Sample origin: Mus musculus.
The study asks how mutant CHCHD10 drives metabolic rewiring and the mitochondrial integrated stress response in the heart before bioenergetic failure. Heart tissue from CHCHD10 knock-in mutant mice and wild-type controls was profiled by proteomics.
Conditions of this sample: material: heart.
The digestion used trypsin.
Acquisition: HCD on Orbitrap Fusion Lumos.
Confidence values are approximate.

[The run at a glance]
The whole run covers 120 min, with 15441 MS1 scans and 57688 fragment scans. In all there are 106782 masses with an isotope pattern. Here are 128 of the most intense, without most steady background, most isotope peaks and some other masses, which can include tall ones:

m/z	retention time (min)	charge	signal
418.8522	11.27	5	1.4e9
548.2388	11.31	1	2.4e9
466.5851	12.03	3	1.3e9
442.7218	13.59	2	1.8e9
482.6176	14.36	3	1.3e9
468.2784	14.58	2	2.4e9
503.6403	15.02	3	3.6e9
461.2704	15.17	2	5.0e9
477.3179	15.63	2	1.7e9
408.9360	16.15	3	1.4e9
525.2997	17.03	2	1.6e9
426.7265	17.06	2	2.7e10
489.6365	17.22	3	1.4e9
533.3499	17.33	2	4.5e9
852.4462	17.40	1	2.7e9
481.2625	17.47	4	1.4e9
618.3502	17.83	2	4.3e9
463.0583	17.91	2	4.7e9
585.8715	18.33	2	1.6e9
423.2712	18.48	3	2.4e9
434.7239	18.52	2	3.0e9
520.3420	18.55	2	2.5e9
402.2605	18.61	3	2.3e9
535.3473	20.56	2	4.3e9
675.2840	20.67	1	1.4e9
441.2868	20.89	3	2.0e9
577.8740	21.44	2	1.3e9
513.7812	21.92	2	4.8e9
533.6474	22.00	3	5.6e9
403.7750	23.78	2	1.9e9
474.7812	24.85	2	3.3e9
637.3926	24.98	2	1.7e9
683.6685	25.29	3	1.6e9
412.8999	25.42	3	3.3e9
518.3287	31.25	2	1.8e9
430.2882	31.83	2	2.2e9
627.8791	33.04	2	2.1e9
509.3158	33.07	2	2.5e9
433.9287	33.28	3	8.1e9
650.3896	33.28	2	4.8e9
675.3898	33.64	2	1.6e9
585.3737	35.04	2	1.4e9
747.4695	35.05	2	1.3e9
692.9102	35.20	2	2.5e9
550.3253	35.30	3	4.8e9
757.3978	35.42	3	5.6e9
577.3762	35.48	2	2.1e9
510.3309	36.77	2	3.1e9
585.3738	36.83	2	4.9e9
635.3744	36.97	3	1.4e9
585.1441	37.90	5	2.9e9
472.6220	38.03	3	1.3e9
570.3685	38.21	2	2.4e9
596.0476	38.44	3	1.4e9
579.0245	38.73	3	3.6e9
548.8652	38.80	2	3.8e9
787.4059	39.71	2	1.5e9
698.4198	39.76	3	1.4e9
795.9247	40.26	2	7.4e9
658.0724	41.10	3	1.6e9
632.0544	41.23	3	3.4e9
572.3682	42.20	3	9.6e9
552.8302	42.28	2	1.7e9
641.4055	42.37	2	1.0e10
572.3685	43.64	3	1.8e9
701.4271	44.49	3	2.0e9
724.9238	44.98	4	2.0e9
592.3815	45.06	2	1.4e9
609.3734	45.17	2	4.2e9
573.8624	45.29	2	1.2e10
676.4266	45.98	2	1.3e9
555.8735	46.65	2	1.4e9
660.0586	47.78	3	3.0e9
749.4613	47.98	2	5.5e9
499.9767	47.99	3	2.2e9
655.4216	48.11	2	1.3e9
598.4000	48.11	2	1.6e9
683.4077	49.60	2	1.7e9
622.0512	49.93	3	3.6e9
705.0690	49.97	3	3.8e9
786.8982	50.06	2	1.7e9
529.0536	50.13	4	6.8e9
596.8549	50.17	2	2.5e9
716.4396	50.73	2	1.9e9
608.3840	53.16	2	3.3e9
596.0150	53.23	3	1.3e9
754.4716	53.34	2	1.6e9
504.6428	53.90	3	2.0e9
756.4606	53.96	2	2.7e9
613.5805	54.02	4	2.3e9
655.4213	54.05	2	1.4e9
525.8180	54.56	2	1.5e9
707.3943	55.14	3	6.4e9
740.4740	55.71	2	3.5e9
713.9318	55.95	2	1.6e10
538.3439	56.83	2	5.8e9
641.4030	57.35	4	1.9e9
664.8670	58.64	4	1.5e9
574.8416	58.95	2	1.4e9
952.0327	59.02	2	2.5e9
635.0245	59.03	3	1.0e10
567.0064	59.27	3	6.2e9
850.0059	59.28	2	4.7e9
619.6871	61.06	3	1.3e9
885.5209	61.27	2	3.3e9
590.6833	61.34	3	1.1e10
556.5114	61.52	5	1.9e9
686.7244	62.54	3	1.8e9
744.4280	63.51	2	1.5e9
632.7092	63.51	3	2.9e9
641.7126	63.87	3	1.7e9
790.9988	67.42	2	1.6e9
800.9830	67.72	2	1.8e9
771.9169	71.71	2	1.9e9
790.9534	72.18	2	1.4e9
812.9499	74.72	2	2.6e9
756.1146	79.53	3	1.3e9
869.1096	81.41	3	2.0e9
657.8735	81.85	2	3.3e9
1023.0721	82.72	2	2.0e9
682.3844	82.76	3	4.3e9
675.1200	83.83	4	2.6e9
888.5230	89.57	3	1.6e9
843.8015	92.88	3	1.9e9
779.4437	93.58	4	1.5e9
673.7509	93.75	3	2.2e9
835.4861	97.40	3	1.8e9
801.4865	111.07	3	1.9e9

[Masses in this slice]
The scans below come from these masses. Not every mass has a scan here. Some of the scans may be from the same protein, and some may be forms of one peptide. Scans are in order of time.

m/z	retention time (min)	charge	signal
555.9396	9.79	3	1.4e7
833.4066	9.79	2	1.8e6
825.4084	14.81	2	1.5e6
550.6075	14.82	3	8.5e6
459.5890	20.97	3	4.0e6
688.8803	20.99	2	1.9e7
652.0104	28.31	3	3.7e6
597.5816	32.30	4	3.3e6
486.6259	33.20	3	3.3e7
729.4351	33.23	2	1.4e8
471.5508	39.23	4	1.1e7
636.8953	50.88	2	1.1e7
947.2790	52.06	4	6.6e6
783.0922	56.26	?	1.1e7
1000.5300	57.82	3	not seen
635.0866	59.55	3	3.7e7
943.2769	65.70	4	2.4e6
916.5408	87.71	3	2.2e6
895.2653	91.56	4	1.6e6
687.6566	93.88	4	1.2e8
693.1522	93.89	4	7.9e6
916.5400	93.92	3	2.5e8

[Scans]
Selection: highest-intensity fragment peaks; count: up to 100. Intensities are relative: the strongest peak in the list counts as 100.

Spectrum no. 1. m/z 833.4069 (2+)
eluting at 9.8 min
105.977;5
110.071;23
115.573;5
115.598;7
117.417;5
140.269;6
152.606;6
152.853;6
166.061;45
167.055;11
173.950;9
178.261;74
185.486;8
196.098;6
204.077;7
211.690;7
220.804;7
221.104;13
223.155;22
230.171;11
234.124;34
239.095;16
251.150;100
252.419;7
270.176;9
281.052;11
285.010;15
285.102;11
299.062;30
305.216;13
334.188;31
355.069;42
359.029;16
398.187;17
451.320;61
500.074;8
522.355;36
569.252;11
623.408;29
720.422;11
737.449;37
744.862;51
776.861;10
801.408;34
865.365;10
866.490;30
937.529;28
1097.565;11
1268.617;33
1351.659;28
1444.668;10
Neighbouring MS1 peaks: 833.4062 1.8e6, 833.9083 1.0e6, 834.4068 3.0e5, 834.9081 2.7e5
Call: IHM[Oxidation]GNC[Carbamidomethyl]AENTAK[TMTpro]
Confidence: confident
From: Acetyl-CoA acetyltransferase, mitochondrial (Acat1, Q8QZT1)
Identified fragments: 451.320: y1 +K[TMTpro]; 522.355: y2 +A; 623.408: y3 +T; 737.449: y4 +N; 866.490: y5 +E; 937.529: y6 +A; 1097.565: y7 +C[Carbamidomethyl]; 1268.617: y9 +GN; 776.861: y11^2 +HM[Oxidation]; 251.150: b2 +IH; 398.187: b3 +M[Oxidation]; 569.252: b5 +GN; 720.422: y4-NH3; 1351.659: y10-CH4SO; 744.862: y11-CH4SO^2; 334.188: b3-CH4SO; 865.365: b8-CH4SO; 223.155: a2; 801.408: precursor-CH4SO^2; 285.102: HM[Oxidation] internal; 110.071: immonium H; 305.216: whole tag

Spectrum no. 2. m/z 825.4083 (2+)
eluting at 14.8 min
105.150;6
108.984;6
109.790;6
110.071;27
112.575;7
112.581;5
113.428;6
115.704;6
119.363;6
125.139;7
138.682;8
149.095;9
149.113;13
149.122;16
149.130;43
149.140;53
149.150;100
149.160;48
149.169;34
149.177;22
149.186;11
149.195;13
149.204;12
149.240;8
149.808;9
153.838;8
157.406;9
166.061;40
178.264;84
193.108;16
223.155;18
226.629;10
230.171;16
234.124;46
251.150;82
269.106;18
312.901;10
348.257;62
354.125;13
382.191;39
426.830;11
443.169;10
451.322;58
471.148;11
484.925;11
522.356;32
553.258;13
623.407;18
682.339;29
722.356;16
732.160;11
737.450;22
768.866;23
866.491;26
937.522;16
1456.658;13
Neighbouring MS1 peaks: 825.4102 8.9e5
Against scan 1, the neutral mass is about 16.00 Da lighter. Shared peaks include scan 1's b2, y1, y2, y3, y4, y5 and y6. Shifted by that mass, divided by the ion's charge: that scan's b3 to 382.191, b5 to 553.258, y11^2 to 768.866.
Call: IHMGNC[Carbamidomethyl]AENTAK[TMTpro]
Confidence: confident
From: Acetyl-CoA acetyltransferase, mitochondrial (Acat1, Q8QZT1)
Identified fragments: 451.322: y1 +K[TMTpro]; 522.356: y2 +A; 623.407: y3 +T; 737.450: y4 +N; 866.491: y5 +E; 937.522: y6 +A; 768.866: y11^2; 251.150: b2 +IH; 382.191: b3 +M; 553.258: b5 +GN; 223.155: a2; 110.071: immonium H

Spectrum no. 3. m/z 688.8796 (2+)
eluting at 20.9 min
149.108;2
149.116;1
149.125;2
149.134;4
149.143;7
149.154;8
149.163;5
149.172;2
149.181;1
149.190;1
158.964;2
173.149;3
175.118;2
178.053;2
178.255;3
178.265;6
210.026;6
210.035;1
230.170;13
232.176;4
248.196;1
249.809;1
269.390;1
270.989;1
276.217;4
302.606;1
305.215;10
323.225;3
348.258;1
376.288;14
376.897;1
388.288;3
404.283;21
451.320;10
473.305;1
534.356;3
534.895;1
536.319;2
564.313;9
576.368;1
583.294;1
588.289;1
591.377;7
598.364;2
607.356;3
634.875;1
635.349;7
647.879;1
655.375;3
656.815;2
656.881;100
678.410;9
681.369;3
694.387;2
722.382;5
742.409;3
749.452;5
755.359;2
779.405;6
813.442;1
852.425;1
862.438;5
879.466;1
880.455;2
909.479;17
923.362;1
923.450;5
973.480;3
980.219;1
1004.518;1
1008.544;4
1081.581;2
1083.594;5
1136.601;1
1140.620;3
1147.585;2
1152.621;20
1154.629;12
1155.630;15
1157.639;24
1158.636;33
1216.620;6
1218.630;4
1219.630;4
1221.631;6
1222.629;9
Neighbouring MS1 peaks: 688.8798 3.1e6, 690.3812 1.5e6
Call: [TMTpro]-VC[Carbamidomethyl]ASGM[Oxidation]K[TMTpro]
Confidence: confident
From: Acetyl-CoA acetyltransferase, mitochondrial (Acat1, Q8QZT1)
Identified fragments: 451.320: y1 +K[TMTpro]; 655.375: y3 +GM[Oxidation]; 742.409: y4 +S; 813.442: y5 +A; 973.480: y6 +C[Carbamidomethyl]; 404.283: b1 +[TMTpro]-V; 564.313: b2 +C[Carbamidomethyl]; 635.349: b3 +A; 722.382: b4 +S; 779.405: b5 +G; 534.356: y2-CH4SO; 591.377: y3-CH4SO; 678.410: y4-CH4SO; 749.452: y5-CH4SO; 909.479: y6-CH4SO; 862.438: b6-CH4SO; 376.288: a1; 536.319: a2; 607.356: a3; 694.387: a4; 656.881: precursor-CH4SO^2; 305.215: whole tag

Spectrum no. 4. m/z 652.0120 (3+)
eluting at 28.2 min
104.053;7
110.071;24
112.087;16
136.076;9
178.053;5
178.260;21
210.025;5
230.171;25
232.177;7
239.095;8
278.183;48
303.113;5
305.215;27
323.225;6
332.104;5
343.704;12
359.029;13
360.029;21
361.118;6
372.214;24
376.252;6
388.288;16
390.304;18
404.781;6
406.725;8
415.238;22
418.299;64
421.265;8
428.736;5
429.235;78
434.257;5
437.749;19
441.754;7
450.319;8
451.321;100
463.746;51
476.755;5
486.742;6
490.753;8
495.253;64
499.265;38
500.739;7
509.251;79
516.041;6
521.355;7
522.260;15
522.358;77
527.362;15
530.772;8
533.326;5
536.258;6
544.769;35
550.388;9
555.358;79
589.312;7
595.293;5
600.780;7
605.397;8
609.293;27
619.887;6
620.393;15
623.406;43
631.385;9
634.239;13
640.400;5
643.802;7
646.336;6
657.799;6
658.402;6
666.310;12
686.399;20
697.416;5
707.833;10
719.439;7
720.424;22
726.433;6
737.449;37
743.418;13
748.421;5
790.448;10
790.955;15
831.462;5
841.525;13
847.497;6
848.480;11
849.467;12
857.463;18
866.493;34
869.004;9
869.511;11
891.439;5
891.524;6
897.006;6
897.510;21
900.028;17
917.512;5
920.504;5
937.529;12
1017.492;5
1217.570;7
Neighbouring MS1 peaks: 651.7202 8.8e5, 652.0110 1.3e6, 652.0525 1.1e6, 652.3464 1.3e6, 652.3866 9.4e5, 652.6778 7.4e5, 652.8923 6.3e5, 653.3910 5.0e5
Compared with scan 2, the neutral mass is about 304.21 Da heavier. The peaks in common include that scan's y1, y2, y3, y4, y5 and y6. Moved by the same mass: scan 2's b2 to 555.358, b3 to 686.399, b5 to 857.463.
Call: [TMTpro]-IHMGNC[Carbamidomethyl]AENTAK[TMTpro]
Confidence: confident
From: Acetyl-CoA acetyltransferase, mitochondrial (Acat1, Q8QZT1)
Identified fragments: 451.321: y1 +K[TMTpro]; 522.358: y2 +A; 623.406: y3 +T; 737.449: y4 +N; 866.493: y5 +E; 937.529: y6 +A; 418.299: b1 +[TMTpro]-I; 555.358: b2 +H; 278.183: b2^2; 686.399: b3 +M; 343.704: b3^2; 743.418: b4 +G; 372.214: b4^2; 857.463: b5 +N; 429.235: b5^2; 1017.492: b6 +C[Carbamidomethyl]; 509.251: b6^2; 544.769: b7^2 +A; 1217.570: b8 +E; 609.293: b8^2; 666.310: b9^2 +N; 605.397: y3-H2O; 719.439: y4-H2O; 720.424: y4-NH3; 848.480: y5-H2O; 849.467: y5-NH3; 920.504: y6-NH3; 500.739: b6-NH3^2; 536.258: b7-NH3^2; 600.780: b8-NH3^2; 657.799: b9-NH3^2; 707.833: b10-H2O^2; 390.304: a1; 527.362: a2; 658.402: a3; 646.336: precursor-NH3^3; 303.113: MGN internal; 332.104: GNC[Carbamidomethyl] internal; 361.118: C[Carbamidomethyl]AE internal; 104.053: immonium M; 110.071: immonium H; 305.215: whole tag

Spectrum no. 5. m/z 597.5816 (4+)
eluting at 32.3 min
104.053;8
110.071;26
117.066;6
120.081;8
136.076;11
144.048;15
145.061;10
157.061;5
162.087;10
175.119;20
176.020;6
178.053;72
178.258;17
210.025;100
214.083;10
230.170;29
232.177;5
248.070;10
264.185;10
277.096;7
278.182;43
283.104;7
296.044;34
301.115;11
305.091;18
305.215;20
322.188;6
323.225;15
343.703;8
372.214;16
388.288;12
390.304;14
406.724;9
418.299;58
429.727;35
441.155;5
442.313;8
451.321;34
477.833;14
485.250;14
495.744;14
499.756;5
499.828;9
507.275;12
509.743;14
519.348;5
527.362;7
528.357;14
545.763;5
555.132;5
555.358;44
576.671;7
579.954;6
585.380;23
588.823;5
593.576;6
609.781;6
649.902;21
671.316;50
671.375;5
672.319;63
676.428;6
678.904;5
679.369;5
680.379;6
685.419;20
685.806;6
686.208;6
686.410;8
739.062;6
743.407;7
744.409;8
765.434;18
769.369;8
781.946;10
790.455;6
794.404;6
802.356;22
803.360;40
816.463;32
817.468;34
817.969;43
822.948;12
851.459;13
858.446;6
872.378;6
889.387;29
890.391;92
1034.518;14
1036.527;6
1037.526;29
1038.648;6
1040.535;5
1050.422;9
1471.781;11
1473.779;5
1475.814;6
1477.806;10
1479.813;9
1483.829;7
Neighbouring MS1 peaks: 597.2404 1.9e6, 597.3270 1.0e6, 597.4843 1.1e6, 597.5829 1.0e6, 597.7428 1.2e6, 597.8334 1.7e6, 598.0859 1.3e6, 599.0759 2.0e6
Against scan 4, this peptide measures about 433.28 Da heavier. The peaks in common include scan 4's b1, b2, b2^2, b3^2, b4^2 and y1.
Call: [TMTpro]-IHMGN[Deamidated]C[Carbamidomethyl]AENTAK[TMTpro]K[TMTpro]
Confidence: confident
From: Acetyl-CoA acetyltransferase, mitochondrial (Acat1, Q8QZT1)
Identified fragments: 451.321: y1 +K[TMTpro]; 442.313: y2^2 +K[TMTpro]; 477.833: y3^2 +A; 528.357: y4^2 +T; 585.380: y5^2 +N; 649.902: y6^2 +E; 685.419: y7^2 +A; 765.434: y8^2 +C[Carbamidomethyl]; 822.948: y9^2 +N[Deamidated]; 851.459: y10^2 +G; 418.299: b1 +[TMTpro]-I; 555.358: b2 +H; 278.182: b2^2; 343.703: b3^2 +M; 372.214: b4^2 +G; 858.446: b5 +N[Deamidated]; 429.727: b5^2; 509.743: b6^2 +C[Carbamidomethyl]; 609.781: b8^2 +AE; 519.348: y4-H2O^2; 390.304: a1; 527.362: a2; 441.155: HMGN[Deamidated] internal; 104.053: immonium M; 110.071: immonium H; 305.215: whole tag

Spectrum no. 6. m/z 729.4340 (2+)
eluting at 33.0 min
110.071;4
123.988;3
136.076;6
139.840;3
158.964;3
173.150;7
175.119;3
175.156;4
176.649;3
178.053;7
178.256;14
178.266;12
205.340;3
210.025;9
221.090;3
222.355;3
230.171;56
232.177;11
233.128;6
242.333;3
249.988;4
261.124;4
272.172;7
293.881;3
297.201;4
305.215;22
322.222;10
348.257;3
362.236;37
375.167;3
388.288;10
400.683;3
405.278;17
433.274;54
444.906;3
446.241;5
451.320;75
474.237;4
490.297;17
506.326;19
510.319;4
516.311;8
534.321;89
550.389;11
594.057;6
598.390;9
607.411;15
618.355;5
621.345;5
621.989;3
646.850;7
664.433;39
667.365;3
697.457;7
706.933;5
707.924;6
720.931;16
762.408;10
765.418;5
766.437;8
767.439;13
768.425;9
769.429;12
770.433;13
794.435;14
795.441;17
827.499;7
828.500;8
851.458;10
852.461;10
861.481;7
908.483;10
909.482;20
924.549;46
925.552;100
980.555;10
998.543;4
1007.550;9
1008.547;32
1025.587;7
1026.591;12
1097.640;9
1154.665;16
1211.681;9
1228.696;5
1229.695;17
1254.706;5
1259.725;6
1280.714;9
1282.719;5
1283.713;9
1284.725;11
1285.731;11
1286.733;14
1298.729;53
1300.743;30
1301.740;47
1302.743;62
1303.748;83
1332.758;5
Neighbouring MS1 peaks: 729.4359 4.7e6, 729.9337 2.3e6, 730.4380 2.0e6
Call: [TMTpro]-GATPYGGVK[TMTpro]
Confidence: confident
From: Acetyl-CoA acetyltransferase, mitochondrial (Acat1, Q8QZT1)
Identified fragments: 451.320: y1 +K[TMTpro]; 550.389: y2 +V; 607.411: y3 +G; 664.433: y4 +G; 827.499: y5 +Y; 924.549: y6 +P; 362.236: b1 +[TMTpro]-G; 433.274: b2 +A; 534.321: b3 +T; 794.435: b5 +PY; 851.458: b6 +G; 908.483: b7 +G; 1007.550: b8 +V; 516.311: b3-H2O; 405.278: a2; 506.326: a3; 375.167: PYGG internal; 474.237: PYGGV internal; 136.076: immonium Y; 305.215: whole tag; 852.461: b6 iso1

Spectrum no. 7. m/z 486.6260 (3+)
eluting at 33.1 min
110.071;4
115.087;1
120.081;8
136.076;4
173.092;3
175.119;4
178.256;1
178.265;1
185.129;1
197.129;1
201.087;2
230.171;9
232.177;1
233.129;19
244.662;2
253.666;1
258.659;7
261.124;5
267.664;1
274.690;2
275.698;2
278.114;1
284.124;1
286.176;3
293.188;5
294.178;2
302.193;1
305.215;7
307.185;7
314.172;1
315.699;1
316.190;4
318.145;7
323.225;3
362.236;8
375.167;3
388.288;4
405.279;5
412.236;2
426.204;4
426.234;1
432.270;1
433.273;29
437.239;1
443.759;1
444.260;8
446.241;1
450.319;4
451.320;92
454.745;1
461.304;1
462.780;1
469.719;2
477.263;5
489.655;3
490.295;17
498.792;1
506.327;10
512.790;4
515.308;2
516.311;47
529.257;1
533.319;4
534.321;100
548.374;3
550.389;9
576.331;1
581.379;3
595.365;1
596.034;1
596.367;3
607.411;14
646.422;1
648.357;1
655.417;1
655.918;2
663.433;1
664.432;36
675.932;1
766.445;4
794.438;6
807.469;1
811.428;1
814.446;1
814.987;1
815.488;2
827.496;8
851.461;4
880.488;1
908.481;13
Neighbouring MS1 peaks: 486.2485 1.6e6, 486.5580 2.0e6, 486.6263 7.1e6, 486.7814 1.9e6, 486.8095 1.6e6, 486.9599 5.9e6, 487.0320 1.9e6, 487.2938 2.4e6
Same neutral mass as scan 6, at another charge and at about the same time. Recurring here: scan 6's b5, b6, b7, y1, y2, y3, y4 and y5.
Call: [TMTpro]-GATPYGGVK[TMTpro]
Confidence: confident
From: Acetyl-CoA acetyltransferase, mitochondrial (Acat1, Q8QZT1)
Identified fragments: 451.320: y1 +K[TMTpro]; 550.389: y2 +V; 275.698: y2^2; 607.411: y3 +G; 664.432: y4 +G; 827.496: y5 +Y; 462.780: y6^2 +P; 362.236: b1 +[TMTpro]-G; 433.273: b2 +A; 534.321: b3 +T; 794.438: b5 +PY; 851.461: b6 +G; 908.481: b7 +G; 646.422: y4-H2O; 516.311: b3-H2O; 405.279: a2; 506.327: a3; 766.445: a5; 880.488: a7; 173.092: AT internal; 233.129: PY-CO internal; 261.124: PY internal; 278.114: YGG internal; 318.145: PYG internal; 375.167: PYGG internal; 136.076: immonium Y; 305.215: whole tag

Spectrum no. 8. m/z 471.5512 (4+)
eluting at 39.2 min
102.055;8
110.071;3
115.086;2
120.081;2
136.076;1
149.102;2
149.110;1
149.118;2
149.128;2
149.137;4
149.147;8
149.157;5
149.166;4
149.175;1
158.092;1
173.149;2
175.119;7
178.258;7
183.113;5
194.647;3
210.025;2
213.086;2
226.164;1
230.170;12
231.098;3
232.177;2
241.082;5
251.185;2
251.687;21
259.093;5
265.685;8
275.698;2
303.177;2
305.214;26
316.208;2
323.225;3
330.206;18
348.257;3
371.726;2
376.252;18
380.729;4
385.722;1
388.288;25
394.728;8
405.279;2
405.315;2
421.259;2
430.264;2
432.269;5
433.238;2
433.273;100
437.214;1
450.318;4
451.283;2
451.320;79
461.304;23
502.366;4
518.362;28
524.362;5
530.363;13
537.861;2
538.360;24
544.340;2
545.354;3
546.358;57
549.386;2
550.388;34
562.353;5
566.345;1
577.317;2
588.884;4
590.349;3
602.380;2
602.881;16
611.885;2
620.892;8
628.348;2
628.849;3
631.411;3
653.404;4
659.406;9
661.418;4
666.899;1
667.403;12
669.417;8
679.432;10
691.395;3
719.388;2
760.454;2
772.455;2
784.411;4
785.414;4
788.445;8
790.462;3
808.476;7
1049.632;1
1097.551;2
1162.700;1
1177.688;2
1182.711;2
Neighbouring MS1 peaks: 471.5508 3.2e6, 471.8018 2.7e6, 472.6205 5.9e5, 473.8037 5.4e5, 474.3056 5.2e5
Call: [TMTpro]-AGIPK[TMTpro]EEVK[TMTpro]
Confidence: confident
From: Acetyl-CoA acetyltransferase, mitochondrial (Acat1, Q8QZT1)
Identified fragments: 451.320: y1 +K[TMTpro]; 226.164: y1^2; 550.388: y2 +V; 275.698: y2^2; 679.432: y3 +E; 808.476: y4 +E; 620.892: y5^2 +K[TMTpro]; 669.417: y6^2 +P; 376.252: b1 +[TMTpro]-A; 433.273: b2 +G; 546.358: b3 +I; 538.360: b5^2 +PK[TMTpro]; 602.881: b6^2 +E; 667.403: b7^2 +E; 661.418: y3-H2O; 790.462: y4-H2O; 611.885: y5-H2O^2; 348.257: a1; 405.279: a2; 518.362: a3; 231.098: EE-CO internal; 241.082: EE-H2O internal; 259.093: EE internal; 502.366: PK[TMTpro]-CO internal; 530.363: PK[TMTpro] internal; 544.340: K[TMTpro]E-H2O internal; 562.353: K[TMTpro]E internal; 659.406: PK[TMTpro]E internal; 691.395: K[TMTpro]EE internal; 788.445: PK[TMTpro]EE internal; 102.055: immonium E; 305.214: whole tag

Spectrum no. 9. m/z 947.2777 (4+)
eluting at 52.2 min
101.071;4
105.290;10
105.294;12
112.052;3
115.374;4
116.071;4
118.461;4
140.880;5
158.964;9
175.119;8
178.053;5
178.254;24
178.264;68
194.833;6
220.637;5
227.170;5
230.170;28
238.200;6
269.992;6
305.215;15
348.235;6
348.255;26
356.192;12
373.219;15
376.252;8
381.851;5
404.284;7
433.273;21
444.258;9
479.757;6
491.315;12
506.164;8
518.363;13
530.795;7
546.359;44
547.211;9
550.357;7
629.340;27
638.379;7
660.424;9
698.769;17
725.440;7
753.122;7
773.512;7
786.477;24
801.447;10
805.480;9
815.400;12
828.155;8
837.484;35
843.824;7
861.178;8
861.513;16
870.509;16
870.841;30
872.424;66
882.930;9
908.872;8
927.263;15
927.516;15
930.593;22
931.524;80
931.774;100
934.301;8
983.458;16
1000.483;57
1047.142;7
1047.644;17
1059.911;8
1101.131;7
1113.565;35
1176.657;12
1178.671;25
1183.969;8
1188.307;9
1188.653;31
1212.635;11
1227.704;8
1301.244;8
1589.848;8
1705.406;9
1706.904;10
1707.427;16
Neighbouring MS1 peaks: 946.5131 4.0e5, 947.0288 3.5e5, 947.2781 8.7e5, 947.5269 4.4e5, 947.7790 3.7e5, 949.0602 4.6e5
Relative to scan 8, the neutral mass is about 1902.91 Da heavier. Recurring here: scan 8's b1, b2 and b3.
Call: [TMTpro]-AGIPK[TMTpro]EEVK[TMTpro]EVYM[Oxidation]GNVIQGGEGQAPTR
Confidence: confident
From: Acetyl-CoA acetyltransferase, mitochondrial (Acat1, Q8QZT1)
Identified fragments: 175.119: y1 +R; 373.219: y3 +PT; 444.258: y4 +A; 629.340: y6 +GQ; 815.400: y8 +GE; 872.424: y9 +G; 1000.483: y10 +Q; 1113.565: y11 +I; 1212.635: y12 +V; 376.252: b1 +[TMTpro]-A; 433.273: b2 +G; 546.359: b3 +I; 1047.142: b11^2; 1707.427: b24^2; 356.192: y3-NH3; 983.458: y10-NH3; 348.255: a1; 518.363: a3; 101.071: immonium Q; 305.215: whole tag; 1047.644: b11^2 iso1

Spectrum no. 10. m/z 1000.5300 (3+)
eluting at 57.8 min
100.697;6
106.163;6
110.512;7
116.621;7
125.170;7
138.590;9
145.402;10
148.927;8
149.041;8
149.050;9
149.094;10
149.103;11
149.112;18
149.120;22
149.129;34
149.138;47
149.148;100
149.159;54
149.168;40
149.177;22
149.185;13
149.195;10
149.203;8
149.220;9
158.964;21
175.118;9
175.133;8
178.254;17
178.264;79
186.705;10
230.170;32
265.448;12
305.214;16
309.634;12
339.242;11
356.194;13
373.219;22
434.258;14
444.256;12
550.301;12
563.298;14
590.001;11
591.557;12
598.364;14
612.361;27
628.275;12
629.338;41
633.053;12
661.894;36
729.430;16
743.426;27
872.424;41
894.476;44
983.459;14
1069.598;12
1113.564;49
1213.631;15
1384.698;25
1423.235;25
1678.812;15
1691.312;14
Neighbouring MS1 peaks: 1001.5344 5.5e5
Relative to scan 9, the neutral mass is about 786.51 Da lighter. The peaks in common include scan 9's y1, y3, y4, y6, y9 and y11.
Call: [TMTpro]-EEVK[TMTpro]EVYMGNVIQGGEGQAPTR
Confidence: confident
From: Acetyl-CoA acetyltransferase, mitochondrial (Acat1, Q8QZT1)
Identified fragments: 175.118: y1 +R; 373.219: y3 +PT; 444.256: y4 +A; 629.338: y6 +GQ; 872.424: y9 +GGE; 1113.564: y11 +IQ; 434.258: b1 +[TMTpro]-E; 563.298: b2 +E; 612.361: b5^2 +VK[TMTpro]E; 661.894: b6^2 +V; 743.426: b7^2 +Y; 894.476: b10^2 +MGN; 356.194: y3-NH3; 983.459: y10-NH3; 305.214: whole tag

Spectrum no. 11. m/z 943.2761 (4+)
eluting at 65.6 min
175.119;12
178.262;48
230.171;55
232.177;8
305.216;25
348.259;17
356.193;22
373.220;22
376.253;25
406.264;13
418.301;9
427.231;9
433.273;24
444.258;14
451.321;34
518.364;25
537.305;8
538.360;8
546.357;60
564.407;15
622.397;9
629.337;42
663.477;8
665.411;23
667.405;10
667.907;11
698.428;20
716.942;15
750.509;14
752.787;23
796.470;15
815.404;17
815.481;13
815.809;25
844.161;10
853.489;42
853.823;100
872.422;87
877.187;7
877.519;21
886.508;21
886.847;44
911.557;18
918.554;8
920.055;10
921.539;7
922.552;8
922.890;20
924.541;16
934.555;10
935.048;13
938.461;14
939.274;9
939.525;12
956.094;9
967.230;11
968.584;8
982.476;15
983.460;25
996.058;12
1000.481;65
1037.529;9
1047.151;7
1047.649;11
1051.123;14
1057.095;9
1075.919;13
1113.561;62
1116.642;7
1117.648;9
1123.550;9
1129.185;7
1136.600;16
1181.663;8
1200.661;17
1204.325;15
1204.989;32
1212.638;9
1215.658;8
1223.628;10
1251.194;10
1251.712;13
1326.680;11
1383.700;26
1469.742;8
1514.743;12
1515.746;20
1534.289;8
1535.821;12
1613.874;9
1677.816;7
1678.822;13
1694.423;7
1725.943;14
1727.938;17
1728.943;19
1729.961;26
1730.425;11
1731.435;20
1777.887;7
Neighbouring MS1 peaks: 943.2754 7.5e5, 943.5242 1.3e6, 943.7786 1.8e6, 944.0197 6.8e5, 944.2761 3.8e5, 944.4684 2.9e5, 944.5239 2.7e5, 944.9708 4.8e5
Relative to scan 9, this peptide measures about 16.01 Da lighter. The peaks in common include scan 9's y3, y4, y6, y8, y9, y10, y11 and y12.
Call: [TMTpro]-AGIPK[TMTpro]EEVK[TMTpro]EVYMGNVIQGGEGQAPTR
Confidence: confident
From: Acetyl-CoA acetyltransferase, mitochondrial (Acat1, Q8QZT1)
Identified fragments: 175.119: y1 +R; 373.220: y3 +PT; 444.258: y4 +A; 629.337: y6 +GQ; 815.404: y8 +GE; 872.422: y9 +G; 1000.481: y10 +Q; 1113.561: y11 +I; 1212.638: y12 +V; 1326.680: y13 +N; 1383.700: y14 +G; 1514.743: y15 +M; 1677.816: y16 +Y; 376.253: b1 +[TMTpro]-A; 433.273: b2 +G; 546.357: b3 +I; 538.360: b5^2 +PK[TMTpro]; 667.405: b7^2 +EE; 716.942: b8^2 +V; 622.397: b9^3 +K[TMTpro]; 665.411: b10^3 +E; 1047.151: b11^2 +V; 698.428: b11^3; 752.787: b12^3 +Y; 796.470: b13^3 +M; 815.481: b14^3 +G; 853.489: b15^3 +N; 886.508: b16^3 +V; 356.193: y3-NH3; 427.231: y4-NH3; 982.476: y10-H2O; 983.460: y10-NH3; 348.259: a1; 518.364: a3; 305.216: whole tag; 667.907: b7^2 iso1; 815.809: b14^3 iso1; 853.823: b15^3 iso1; 886.847: b16^3 iso1; 1047.649: b11^2 iso1; 1515.746: y15 iso1; 1678.822: y16 iso1
Looks chimeric with: [TMTpro]-TMQGSEVVSVLK[TMTpro] (2+), giving 451.321: y1; 537.305: b2; 564.407: y2; 663.477: y3; 750.509: y4; 938.461: b6; 1037.529: b7; 1136.600: b8; 1223.628: b9

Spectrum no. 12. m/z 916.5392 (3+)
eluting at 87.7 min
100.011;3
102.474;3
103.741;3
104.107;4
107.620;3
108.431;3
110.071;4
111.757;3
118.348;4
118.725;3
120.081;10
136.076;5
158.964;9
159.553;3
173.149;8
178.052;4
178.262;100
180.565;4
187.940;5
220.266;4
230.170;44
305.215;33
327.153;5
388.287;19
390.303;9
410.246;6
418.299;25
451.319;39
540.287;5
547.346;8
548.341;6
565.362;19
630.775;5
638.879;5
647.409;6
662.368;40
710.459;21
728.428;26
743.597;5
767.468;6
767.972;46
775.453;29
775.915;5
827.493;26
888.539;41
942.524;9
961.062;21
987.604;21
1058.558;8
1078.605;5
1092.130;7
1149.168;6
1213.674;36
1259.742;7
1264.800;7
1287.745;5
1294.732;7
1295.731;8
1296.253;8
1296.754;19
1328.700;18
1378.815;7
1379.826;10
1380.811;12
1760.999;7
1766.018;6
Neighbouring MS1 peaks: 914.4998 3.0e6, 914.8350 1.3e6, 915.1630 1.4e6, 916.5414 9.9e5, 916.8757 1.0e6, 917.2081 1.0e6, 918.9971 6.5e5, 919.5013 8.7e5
Call: [TMTpro]-LEDLIVK[TMTpro]DGLTDVYNK[TMTpro]
Confidence: confident
From: Acetyl-CoA acetyltransferase, mitochondrial (Acat1, Q8QZT1)
Identified fragments: 451.319: y1 +K[TMTpro]; 565.362: y2 +N; 728.428: y3 +Y; 827.493: y4 +V; 942.524: y5 +D; 1213.674: y8 +GLT; 1328.700: y9 +D; 1760.999: y10 +K[TMTpro]; 418.299: b1 +[TMTpro]-L; 547.346: b2 +E; 662.368: b3 +D; 775.453: b4 +L; 888.539: b5 +I; 987.604: b6 +V; 710.459: b7^2 +K[TMTpro]; 767.972: b8^2 +D; 961.062: b12^2; 1092.130: b14^2 +VY; 548.341: y2-NH3; 390.303: a1; 647.409: VK[TMTpro]D internal; 136.076: immonium Y; 305.215: whole tag

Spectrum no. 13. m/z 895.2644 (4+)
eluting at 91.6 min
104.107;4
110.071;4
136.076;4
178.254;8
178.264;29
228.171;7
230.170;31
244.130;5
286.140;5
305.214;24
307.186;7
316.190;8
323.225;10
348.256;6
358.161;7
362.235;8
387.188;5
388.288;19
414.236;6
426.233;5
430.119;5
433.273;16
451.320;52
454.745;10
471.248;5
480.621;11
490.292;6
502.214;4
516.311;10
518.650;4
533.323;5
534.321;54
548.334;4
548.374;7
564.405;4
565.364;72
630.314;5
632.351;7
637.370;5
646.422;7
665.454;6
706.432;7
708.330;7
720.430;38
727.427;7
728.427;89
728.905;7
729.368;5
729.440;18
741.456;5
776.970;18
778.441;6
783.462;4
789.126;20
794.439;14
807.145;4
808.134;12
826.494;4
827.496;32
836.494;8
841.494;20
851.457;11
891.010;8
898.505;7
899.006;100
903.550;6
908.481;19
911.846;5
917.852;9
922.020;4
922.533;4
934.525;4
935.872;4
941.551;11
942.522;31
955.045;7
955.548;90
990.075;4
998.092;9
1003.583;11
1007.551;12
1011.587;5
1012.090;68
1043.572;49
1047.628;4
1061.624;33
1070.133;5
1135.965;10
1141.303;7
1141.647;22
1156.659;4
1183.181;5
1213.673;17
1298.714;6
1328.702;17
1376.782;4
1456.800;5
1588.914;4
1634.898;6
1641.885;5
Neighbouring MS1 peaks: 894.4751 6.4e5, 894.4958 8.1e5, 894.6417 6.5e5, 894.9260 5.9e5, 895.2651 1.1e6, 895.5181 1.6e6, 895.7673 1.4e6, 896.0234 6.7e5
Relative to scan 12, the neutral mass is about 830.43 Da heavier. Recurring here: that scan's y1, y2, y3, y4, y5, y8 and y9. Shifted by that mass, divided by the ion's charge: that scan's b8^2 to 1183.181 (b17^2 here).
Call: GATPYGGVK[TMTpro]LEDLIVK[TMTpro]DGLTDVYNK[TMTpro]
Confidence: probable
From: Acetyl-CoA acetyltransferase, mitochondrial (Acat1, Q8QZT1)
Identified fragments: 451.320: y1 +K[TMTpro]; 565.364: y2 +N; 728.427: y3 +Y; 827.496: y4 +V; 942.522: y5 +D; 1043.572: y6 +T; 1156.659: y7 +L; 1213.673: y8 +G; 1328.702: y9 +D; 1183.181: b17^2; 789.126: b17^3; 808.134: b18^3 +G; 917.852: b21^3 +LTD; 548.334: y2-NH3; 922.020: y11-NH3^2; 794.439: b13-H2O^2; 891.010: precursor-NH3^4; 286.140: DGL internal; 358.161: LED internal; 387.188: DGLT internal; 471.248: LEDL internal; 646.422: GGVK[TMTpro] internal; 136.076: immonium Y; 305.214: whole tag

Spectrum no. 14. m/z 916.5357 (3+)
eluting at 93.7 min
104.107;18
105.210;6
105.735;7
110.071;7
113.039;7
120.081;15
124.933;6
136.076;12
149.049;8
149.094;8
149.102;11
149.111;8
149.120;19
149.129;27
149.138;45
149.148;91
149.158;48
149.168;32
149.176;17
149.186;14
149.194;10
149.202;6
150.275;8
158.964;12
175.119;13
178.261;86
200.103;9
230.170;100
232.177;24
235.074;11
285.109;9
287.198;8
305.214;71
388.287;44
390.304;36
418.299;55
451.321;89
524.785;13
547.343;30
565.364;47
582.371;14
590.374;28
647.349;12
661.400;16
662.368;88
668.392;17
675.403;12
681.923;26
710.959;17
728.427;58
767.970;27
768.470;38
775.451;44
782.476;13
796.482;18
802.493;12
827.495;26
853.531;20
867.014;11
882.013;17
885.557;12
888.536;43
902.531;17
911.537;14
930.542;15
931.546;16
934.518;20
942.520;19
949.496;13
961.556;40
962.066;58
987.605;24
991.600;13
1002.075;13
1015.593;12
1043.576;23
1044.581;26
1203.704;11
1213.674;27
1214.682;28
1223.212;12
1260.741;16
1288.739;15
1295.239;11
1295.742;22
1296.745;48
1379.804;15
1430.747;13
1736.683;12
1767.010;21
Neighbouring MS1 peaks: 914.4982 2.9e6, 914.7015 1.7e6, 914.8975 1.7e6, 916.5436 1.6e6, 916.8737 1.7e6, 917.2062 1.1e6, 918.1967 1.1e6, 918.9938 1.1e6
Same precursor as scan 12, but 6 min later. The peaks in common include scan 12's b6, b8^2, y1, y2, y3, y4, y5 and y8.
Call: [TMTpro]-LEDLIVK[TMTpro]DGLTDVYNK[TMTpro]
Confidence: confident
From: Acetyl-CoA acetyltransferase, mitochondrial (Acat1, Q8QZT1)
Identified fragments: 451.321: y1 +K[TMTpro]; 565.364: y2 +N; 728.427: y3 +Y; 827.495: y4 +V; 942.520: y5 +D; 1043.576: y6 +T; 1213.674: y8 +GL; 930.542: y11^2 +VK[TMTpro]D; 418.299: b1 +[TMTpro]-L; 547.343: b2 +E; 662.368: b3 +D; 775.451: b4 +L; 888.536: b5 +I; 987.605: b6 +V; 767.970: b8^2 +K[TMTpro]D; 796.482: b9^2 +G; 1002.075: b13-NH3^2; 390.304: a1; 136.076: immonium Y; 305.214: whole tag; 768.470: b8^2 iso1; 1044.581: y6 iso1; 1214.682: y8 iso1

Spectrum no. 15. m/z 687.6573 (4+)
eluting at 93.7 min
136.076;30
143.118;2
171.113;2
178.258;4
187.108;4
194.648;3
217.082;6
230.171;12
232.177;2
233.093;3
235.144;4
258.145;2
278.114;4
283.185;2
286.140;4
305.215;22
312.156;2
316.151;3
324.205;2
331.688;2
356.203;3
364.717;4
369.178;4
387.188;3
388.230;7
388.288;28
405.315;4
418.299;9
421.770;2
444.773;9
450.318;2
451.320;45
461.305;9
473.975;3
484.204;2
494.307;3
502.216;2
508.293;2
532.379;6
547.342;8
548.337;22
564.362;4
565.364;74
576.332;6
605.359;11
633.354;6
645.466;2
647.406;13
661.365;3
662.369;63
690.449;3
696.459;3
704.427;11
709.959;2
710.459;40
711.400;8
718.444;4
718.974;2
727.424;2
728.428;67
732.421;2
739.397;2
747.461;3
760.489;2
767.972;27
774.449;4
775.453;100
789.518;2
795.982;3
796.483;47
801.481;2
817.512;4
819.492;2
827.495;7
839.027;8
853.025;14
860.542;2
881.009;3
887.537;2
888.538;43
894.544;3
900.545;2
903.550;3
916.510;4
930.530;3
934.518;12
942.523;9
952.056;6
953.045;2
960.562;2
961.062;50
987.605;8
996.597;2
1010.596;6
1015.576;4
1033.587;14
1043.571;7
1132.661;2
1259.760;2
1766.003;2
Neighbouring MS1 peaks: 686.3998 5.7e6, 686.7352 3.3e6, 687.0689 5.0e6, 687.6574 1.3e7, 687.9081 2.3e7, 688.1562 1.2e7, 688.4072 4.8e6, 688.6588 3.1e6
The same neutral mass as scan 12, in a different charge state, but 6 min later. Recurring here: that scan's b7^2, b8^2, b12^2, y1, y2, y3, y4 and y5.
Call: [TMTpro]-LEDLIVK[TMTpro]DGLTDVYNK[TMTpro]
Confidence: confident
From: Acetyl-CoA acetyltransferase, mitochondrial (Acat1, Q8QZT1)
Identified fragments: 451.320: y1 +K[TMTpro]; 565.364: y2 +N; 283.185: y2^2; 728.428: y3 +Y; 364.717: y3^2; 827.495: y4 +V; 942.523: y5 +D; 1043.571: y6 +T; 881.009: y10^2; 418.299: b1 +[TMTpro]-L; 547.342: b2 +E; 662.369: b3 +D; 775.453: b4 +L; 888.538: b5 +I; 987.605: b6 +V; 710.459: b7^2 +K[TMTpro]; 767.972: b8^2 +D; 796.483: b9^2 +G; 853.025: b10^2 +L; 903.550: b11^2 +T; 961.062: b12^2 +D; 1010.596: b13^2 +V; 548.337: y2-NH3; 711.400: y3-NH3; 356.203: y3-NH3^2; 894.544: b11-H2O^2; 952.056: b12-H2O^2; 747.461: a4; 860.542: a5; 143.118: GL-CO internal; 171.113: GL internal; 217.082: TD internal; 278.114: YN internal; 286.140: DGL internal; 316.151: TDV internal; 387.188: DGLT internal; 532.379: VK[TMTpro] internal; 605.359: K[TMTpro]DG internal; 645.466: IVK[TMTpro] internal; 647.406: VK[TMTpro]D internal; 704.427: VK[TMTpro]DG internal; 718.444: K[TMTpro]DGL internal; 760.489: IVK[TMTpro]D internal; 136.076: immonium Y; 305.215: whole tag

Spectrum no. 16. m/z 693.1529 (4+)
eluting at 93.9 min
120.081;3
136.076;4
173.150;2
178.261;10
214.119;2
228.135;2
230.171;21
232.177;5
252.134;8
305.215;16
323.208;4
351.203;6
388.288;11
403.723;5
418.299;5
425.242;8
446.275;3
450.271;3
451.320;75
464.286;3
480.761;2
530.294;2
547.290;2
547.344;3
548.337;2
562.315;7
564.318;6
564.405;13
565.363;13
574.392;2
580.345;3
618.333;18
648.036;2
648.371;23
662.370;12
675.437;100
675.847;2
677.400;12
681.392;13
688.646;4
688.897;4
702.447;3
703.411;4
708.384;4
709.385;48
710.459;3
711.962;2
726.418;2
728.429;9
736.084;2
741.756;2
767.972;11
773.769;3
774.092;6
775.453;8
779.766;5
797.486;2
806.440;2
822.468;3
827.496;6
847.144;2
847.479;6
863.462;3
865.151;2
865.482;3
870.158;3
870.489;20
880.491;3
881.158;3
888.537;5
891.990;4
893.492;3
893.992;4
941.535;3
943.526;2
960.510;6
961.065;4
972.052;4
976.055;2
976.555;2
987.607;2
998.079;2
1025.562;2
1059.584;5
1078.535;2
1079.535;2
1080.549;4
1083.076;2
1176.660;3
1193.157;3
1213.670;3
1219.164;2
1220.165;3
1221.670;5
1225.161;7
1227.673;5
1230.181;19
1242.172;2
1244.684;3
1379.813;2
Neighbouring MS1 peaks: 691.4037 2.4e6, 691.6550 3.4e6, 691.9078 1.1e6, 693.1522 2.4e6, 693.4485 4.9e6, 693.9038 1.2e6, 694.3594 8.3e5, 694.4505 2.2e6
Relative to scan 15, the neutral mass is about 21.98 Da heavier. Recurring here: scan 15's b5, b6, b7^2, b8^2, y1, y2, y3 and y4. Moved by the same mass, divided by the ion's charge: that scan's b12^2 to 972.052, y10^2 to 891.990.
Call: [TMTpro]-LEDLIVK[TMTpro]DGLTDVYNK[TMTpro] + a sodium ion in place of a proton (+21.982 Da) (site open)
Confidence: probable
From: Acetyl-CoA acetyltransferase, mitochondrial (Acat1, Q8QZT1)
Identified fragments: 451.320: y1 +K[TMTpro]; 565.363: y2 +N; 728.429: y3 +Y; 827.496: y4 +V; 618.333: y8^2; 675.847: y9^2 +D; 891.990: y10^2 +K[TMTpro]; 941.535: y11^2 +V; 998.079: y12^2 +I; 703.411: y13^3 +L; 741.756: y14^3 +D; 1176.660: y15^2 +E; 418.299: b1 +[TMTpro]-L; 547.344: b2 +E; 662.370: b3 +D; 775.453: b4 +L; 888.537: b5 +I; 987.607: b6 +V; 710.459: b7^2 +K[TMTpro]; 767.972: b8^2 +D; 972.052: b12^2; 548.337: y2-NH3; 688.646: precursor-H2O^4; 688.897: precursor-NH3^4; 136.076: immonium Y; 305.215: whole tag

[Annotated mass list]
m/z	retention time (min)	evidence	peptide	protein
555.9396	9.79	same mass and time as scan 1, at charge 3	IHM[Oxidation]GNC[Carbamidomethyl]AENTAK[TMTpro]	Acat1
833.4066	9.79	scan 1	IHM[Oxidation]GNC[Carbamidomethyl]AENTAK[TMTpro]	Acat1
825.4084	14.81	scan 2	IHMGNC[Carbamidomethyl]AENTAK[TMTpro]	Acat1
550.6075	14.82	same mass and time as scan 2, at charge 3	IHMGNC[Carbamidomethyl]AENTAK[TMTpro]	Acat1
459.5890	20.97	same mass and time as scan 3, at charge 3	[TMTpro]-VC[Carbamidomethyl]ASGM[Oxidation]K[TMTpro]	Acat1
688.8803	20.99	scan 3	[TMTpro]-VC[Carbamidomethyl]ASGM[Oxidation]K[TMTpro]	Acat1
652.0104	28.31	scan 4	[TMTpro]-IHMGNC[Carbamidomethyl]AENTAK[TMTpro]	Acat1
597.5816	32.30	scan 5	[TMTpro]-IHMGN[Deamidated]C[Carbamidomethyl]AENTAK[TMTpro]K[TMTpro]	Acat1
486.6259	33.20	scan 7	[TMTpro]-GATPYGGVK[TMTpro]	Acat1
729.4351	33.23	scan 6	[TMTpro]-GATPYGGVK[TMTpro]	Acat1
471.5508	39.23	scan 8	[TMTpro]-AGIPK[TMTpro]EEVK[TMTpro]	Acat1
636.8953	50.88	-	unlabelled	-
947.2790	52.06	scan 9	[TMTpro]-AGIPK[TMTpro]EEVK[TMTpro]EVYM[Oxidation]GNVIQGGEGQAPTR	Acat1
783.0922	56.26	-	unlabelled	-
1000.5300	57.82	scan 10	[TMTpro]-EEVK[TMTpro]EVYMGNVIQGGEGQAPTR	Acat1
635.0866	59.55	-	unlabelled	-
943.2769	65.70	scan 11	[TMTpro]-AGIPK[TMTpro]EEVK[TMTpro]EVYMGNVIQGGEGQAPTR	Acat1
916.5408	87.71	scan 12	[TMTpro]-LEDLIVK[TMTpro]DGLTDVYNK[TMTpro]	Acat1
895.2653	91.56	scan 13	GATPYGGVK[TMTpro]LEDLIVK[TMTpro]DGLTDVYNK[TMTpro]	Acat1
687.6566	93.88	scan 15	[TMTpro]-LEDLIVK[TMTpro]DGLTDVYNK[TMTpro]	Acat1
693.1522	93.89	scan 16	[TMTpro]-LEDLIVK[TMTpro]DGLTDVYNK[TMTpro] with a sodium ion in place of a proton (+21.982 Da) (unlocalised)	Acat1
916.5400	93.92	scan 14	[TMTpro]-LEDLIVK[TMTpro]DGLTDVYNK[TMTpro]	Acat1

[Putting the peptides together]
- Scans 1, 2, 3, 4, 5, 6, 7, 8, 9, 10, 11, 12, 13, 14, 15 and 16: 9 peptides of Acetyl-CoA acetyltransferase, mitochondrial (Acat1, Q8QZT1). These scans cover residues 76-102, 122-128 and 163-200 of its 424 residues.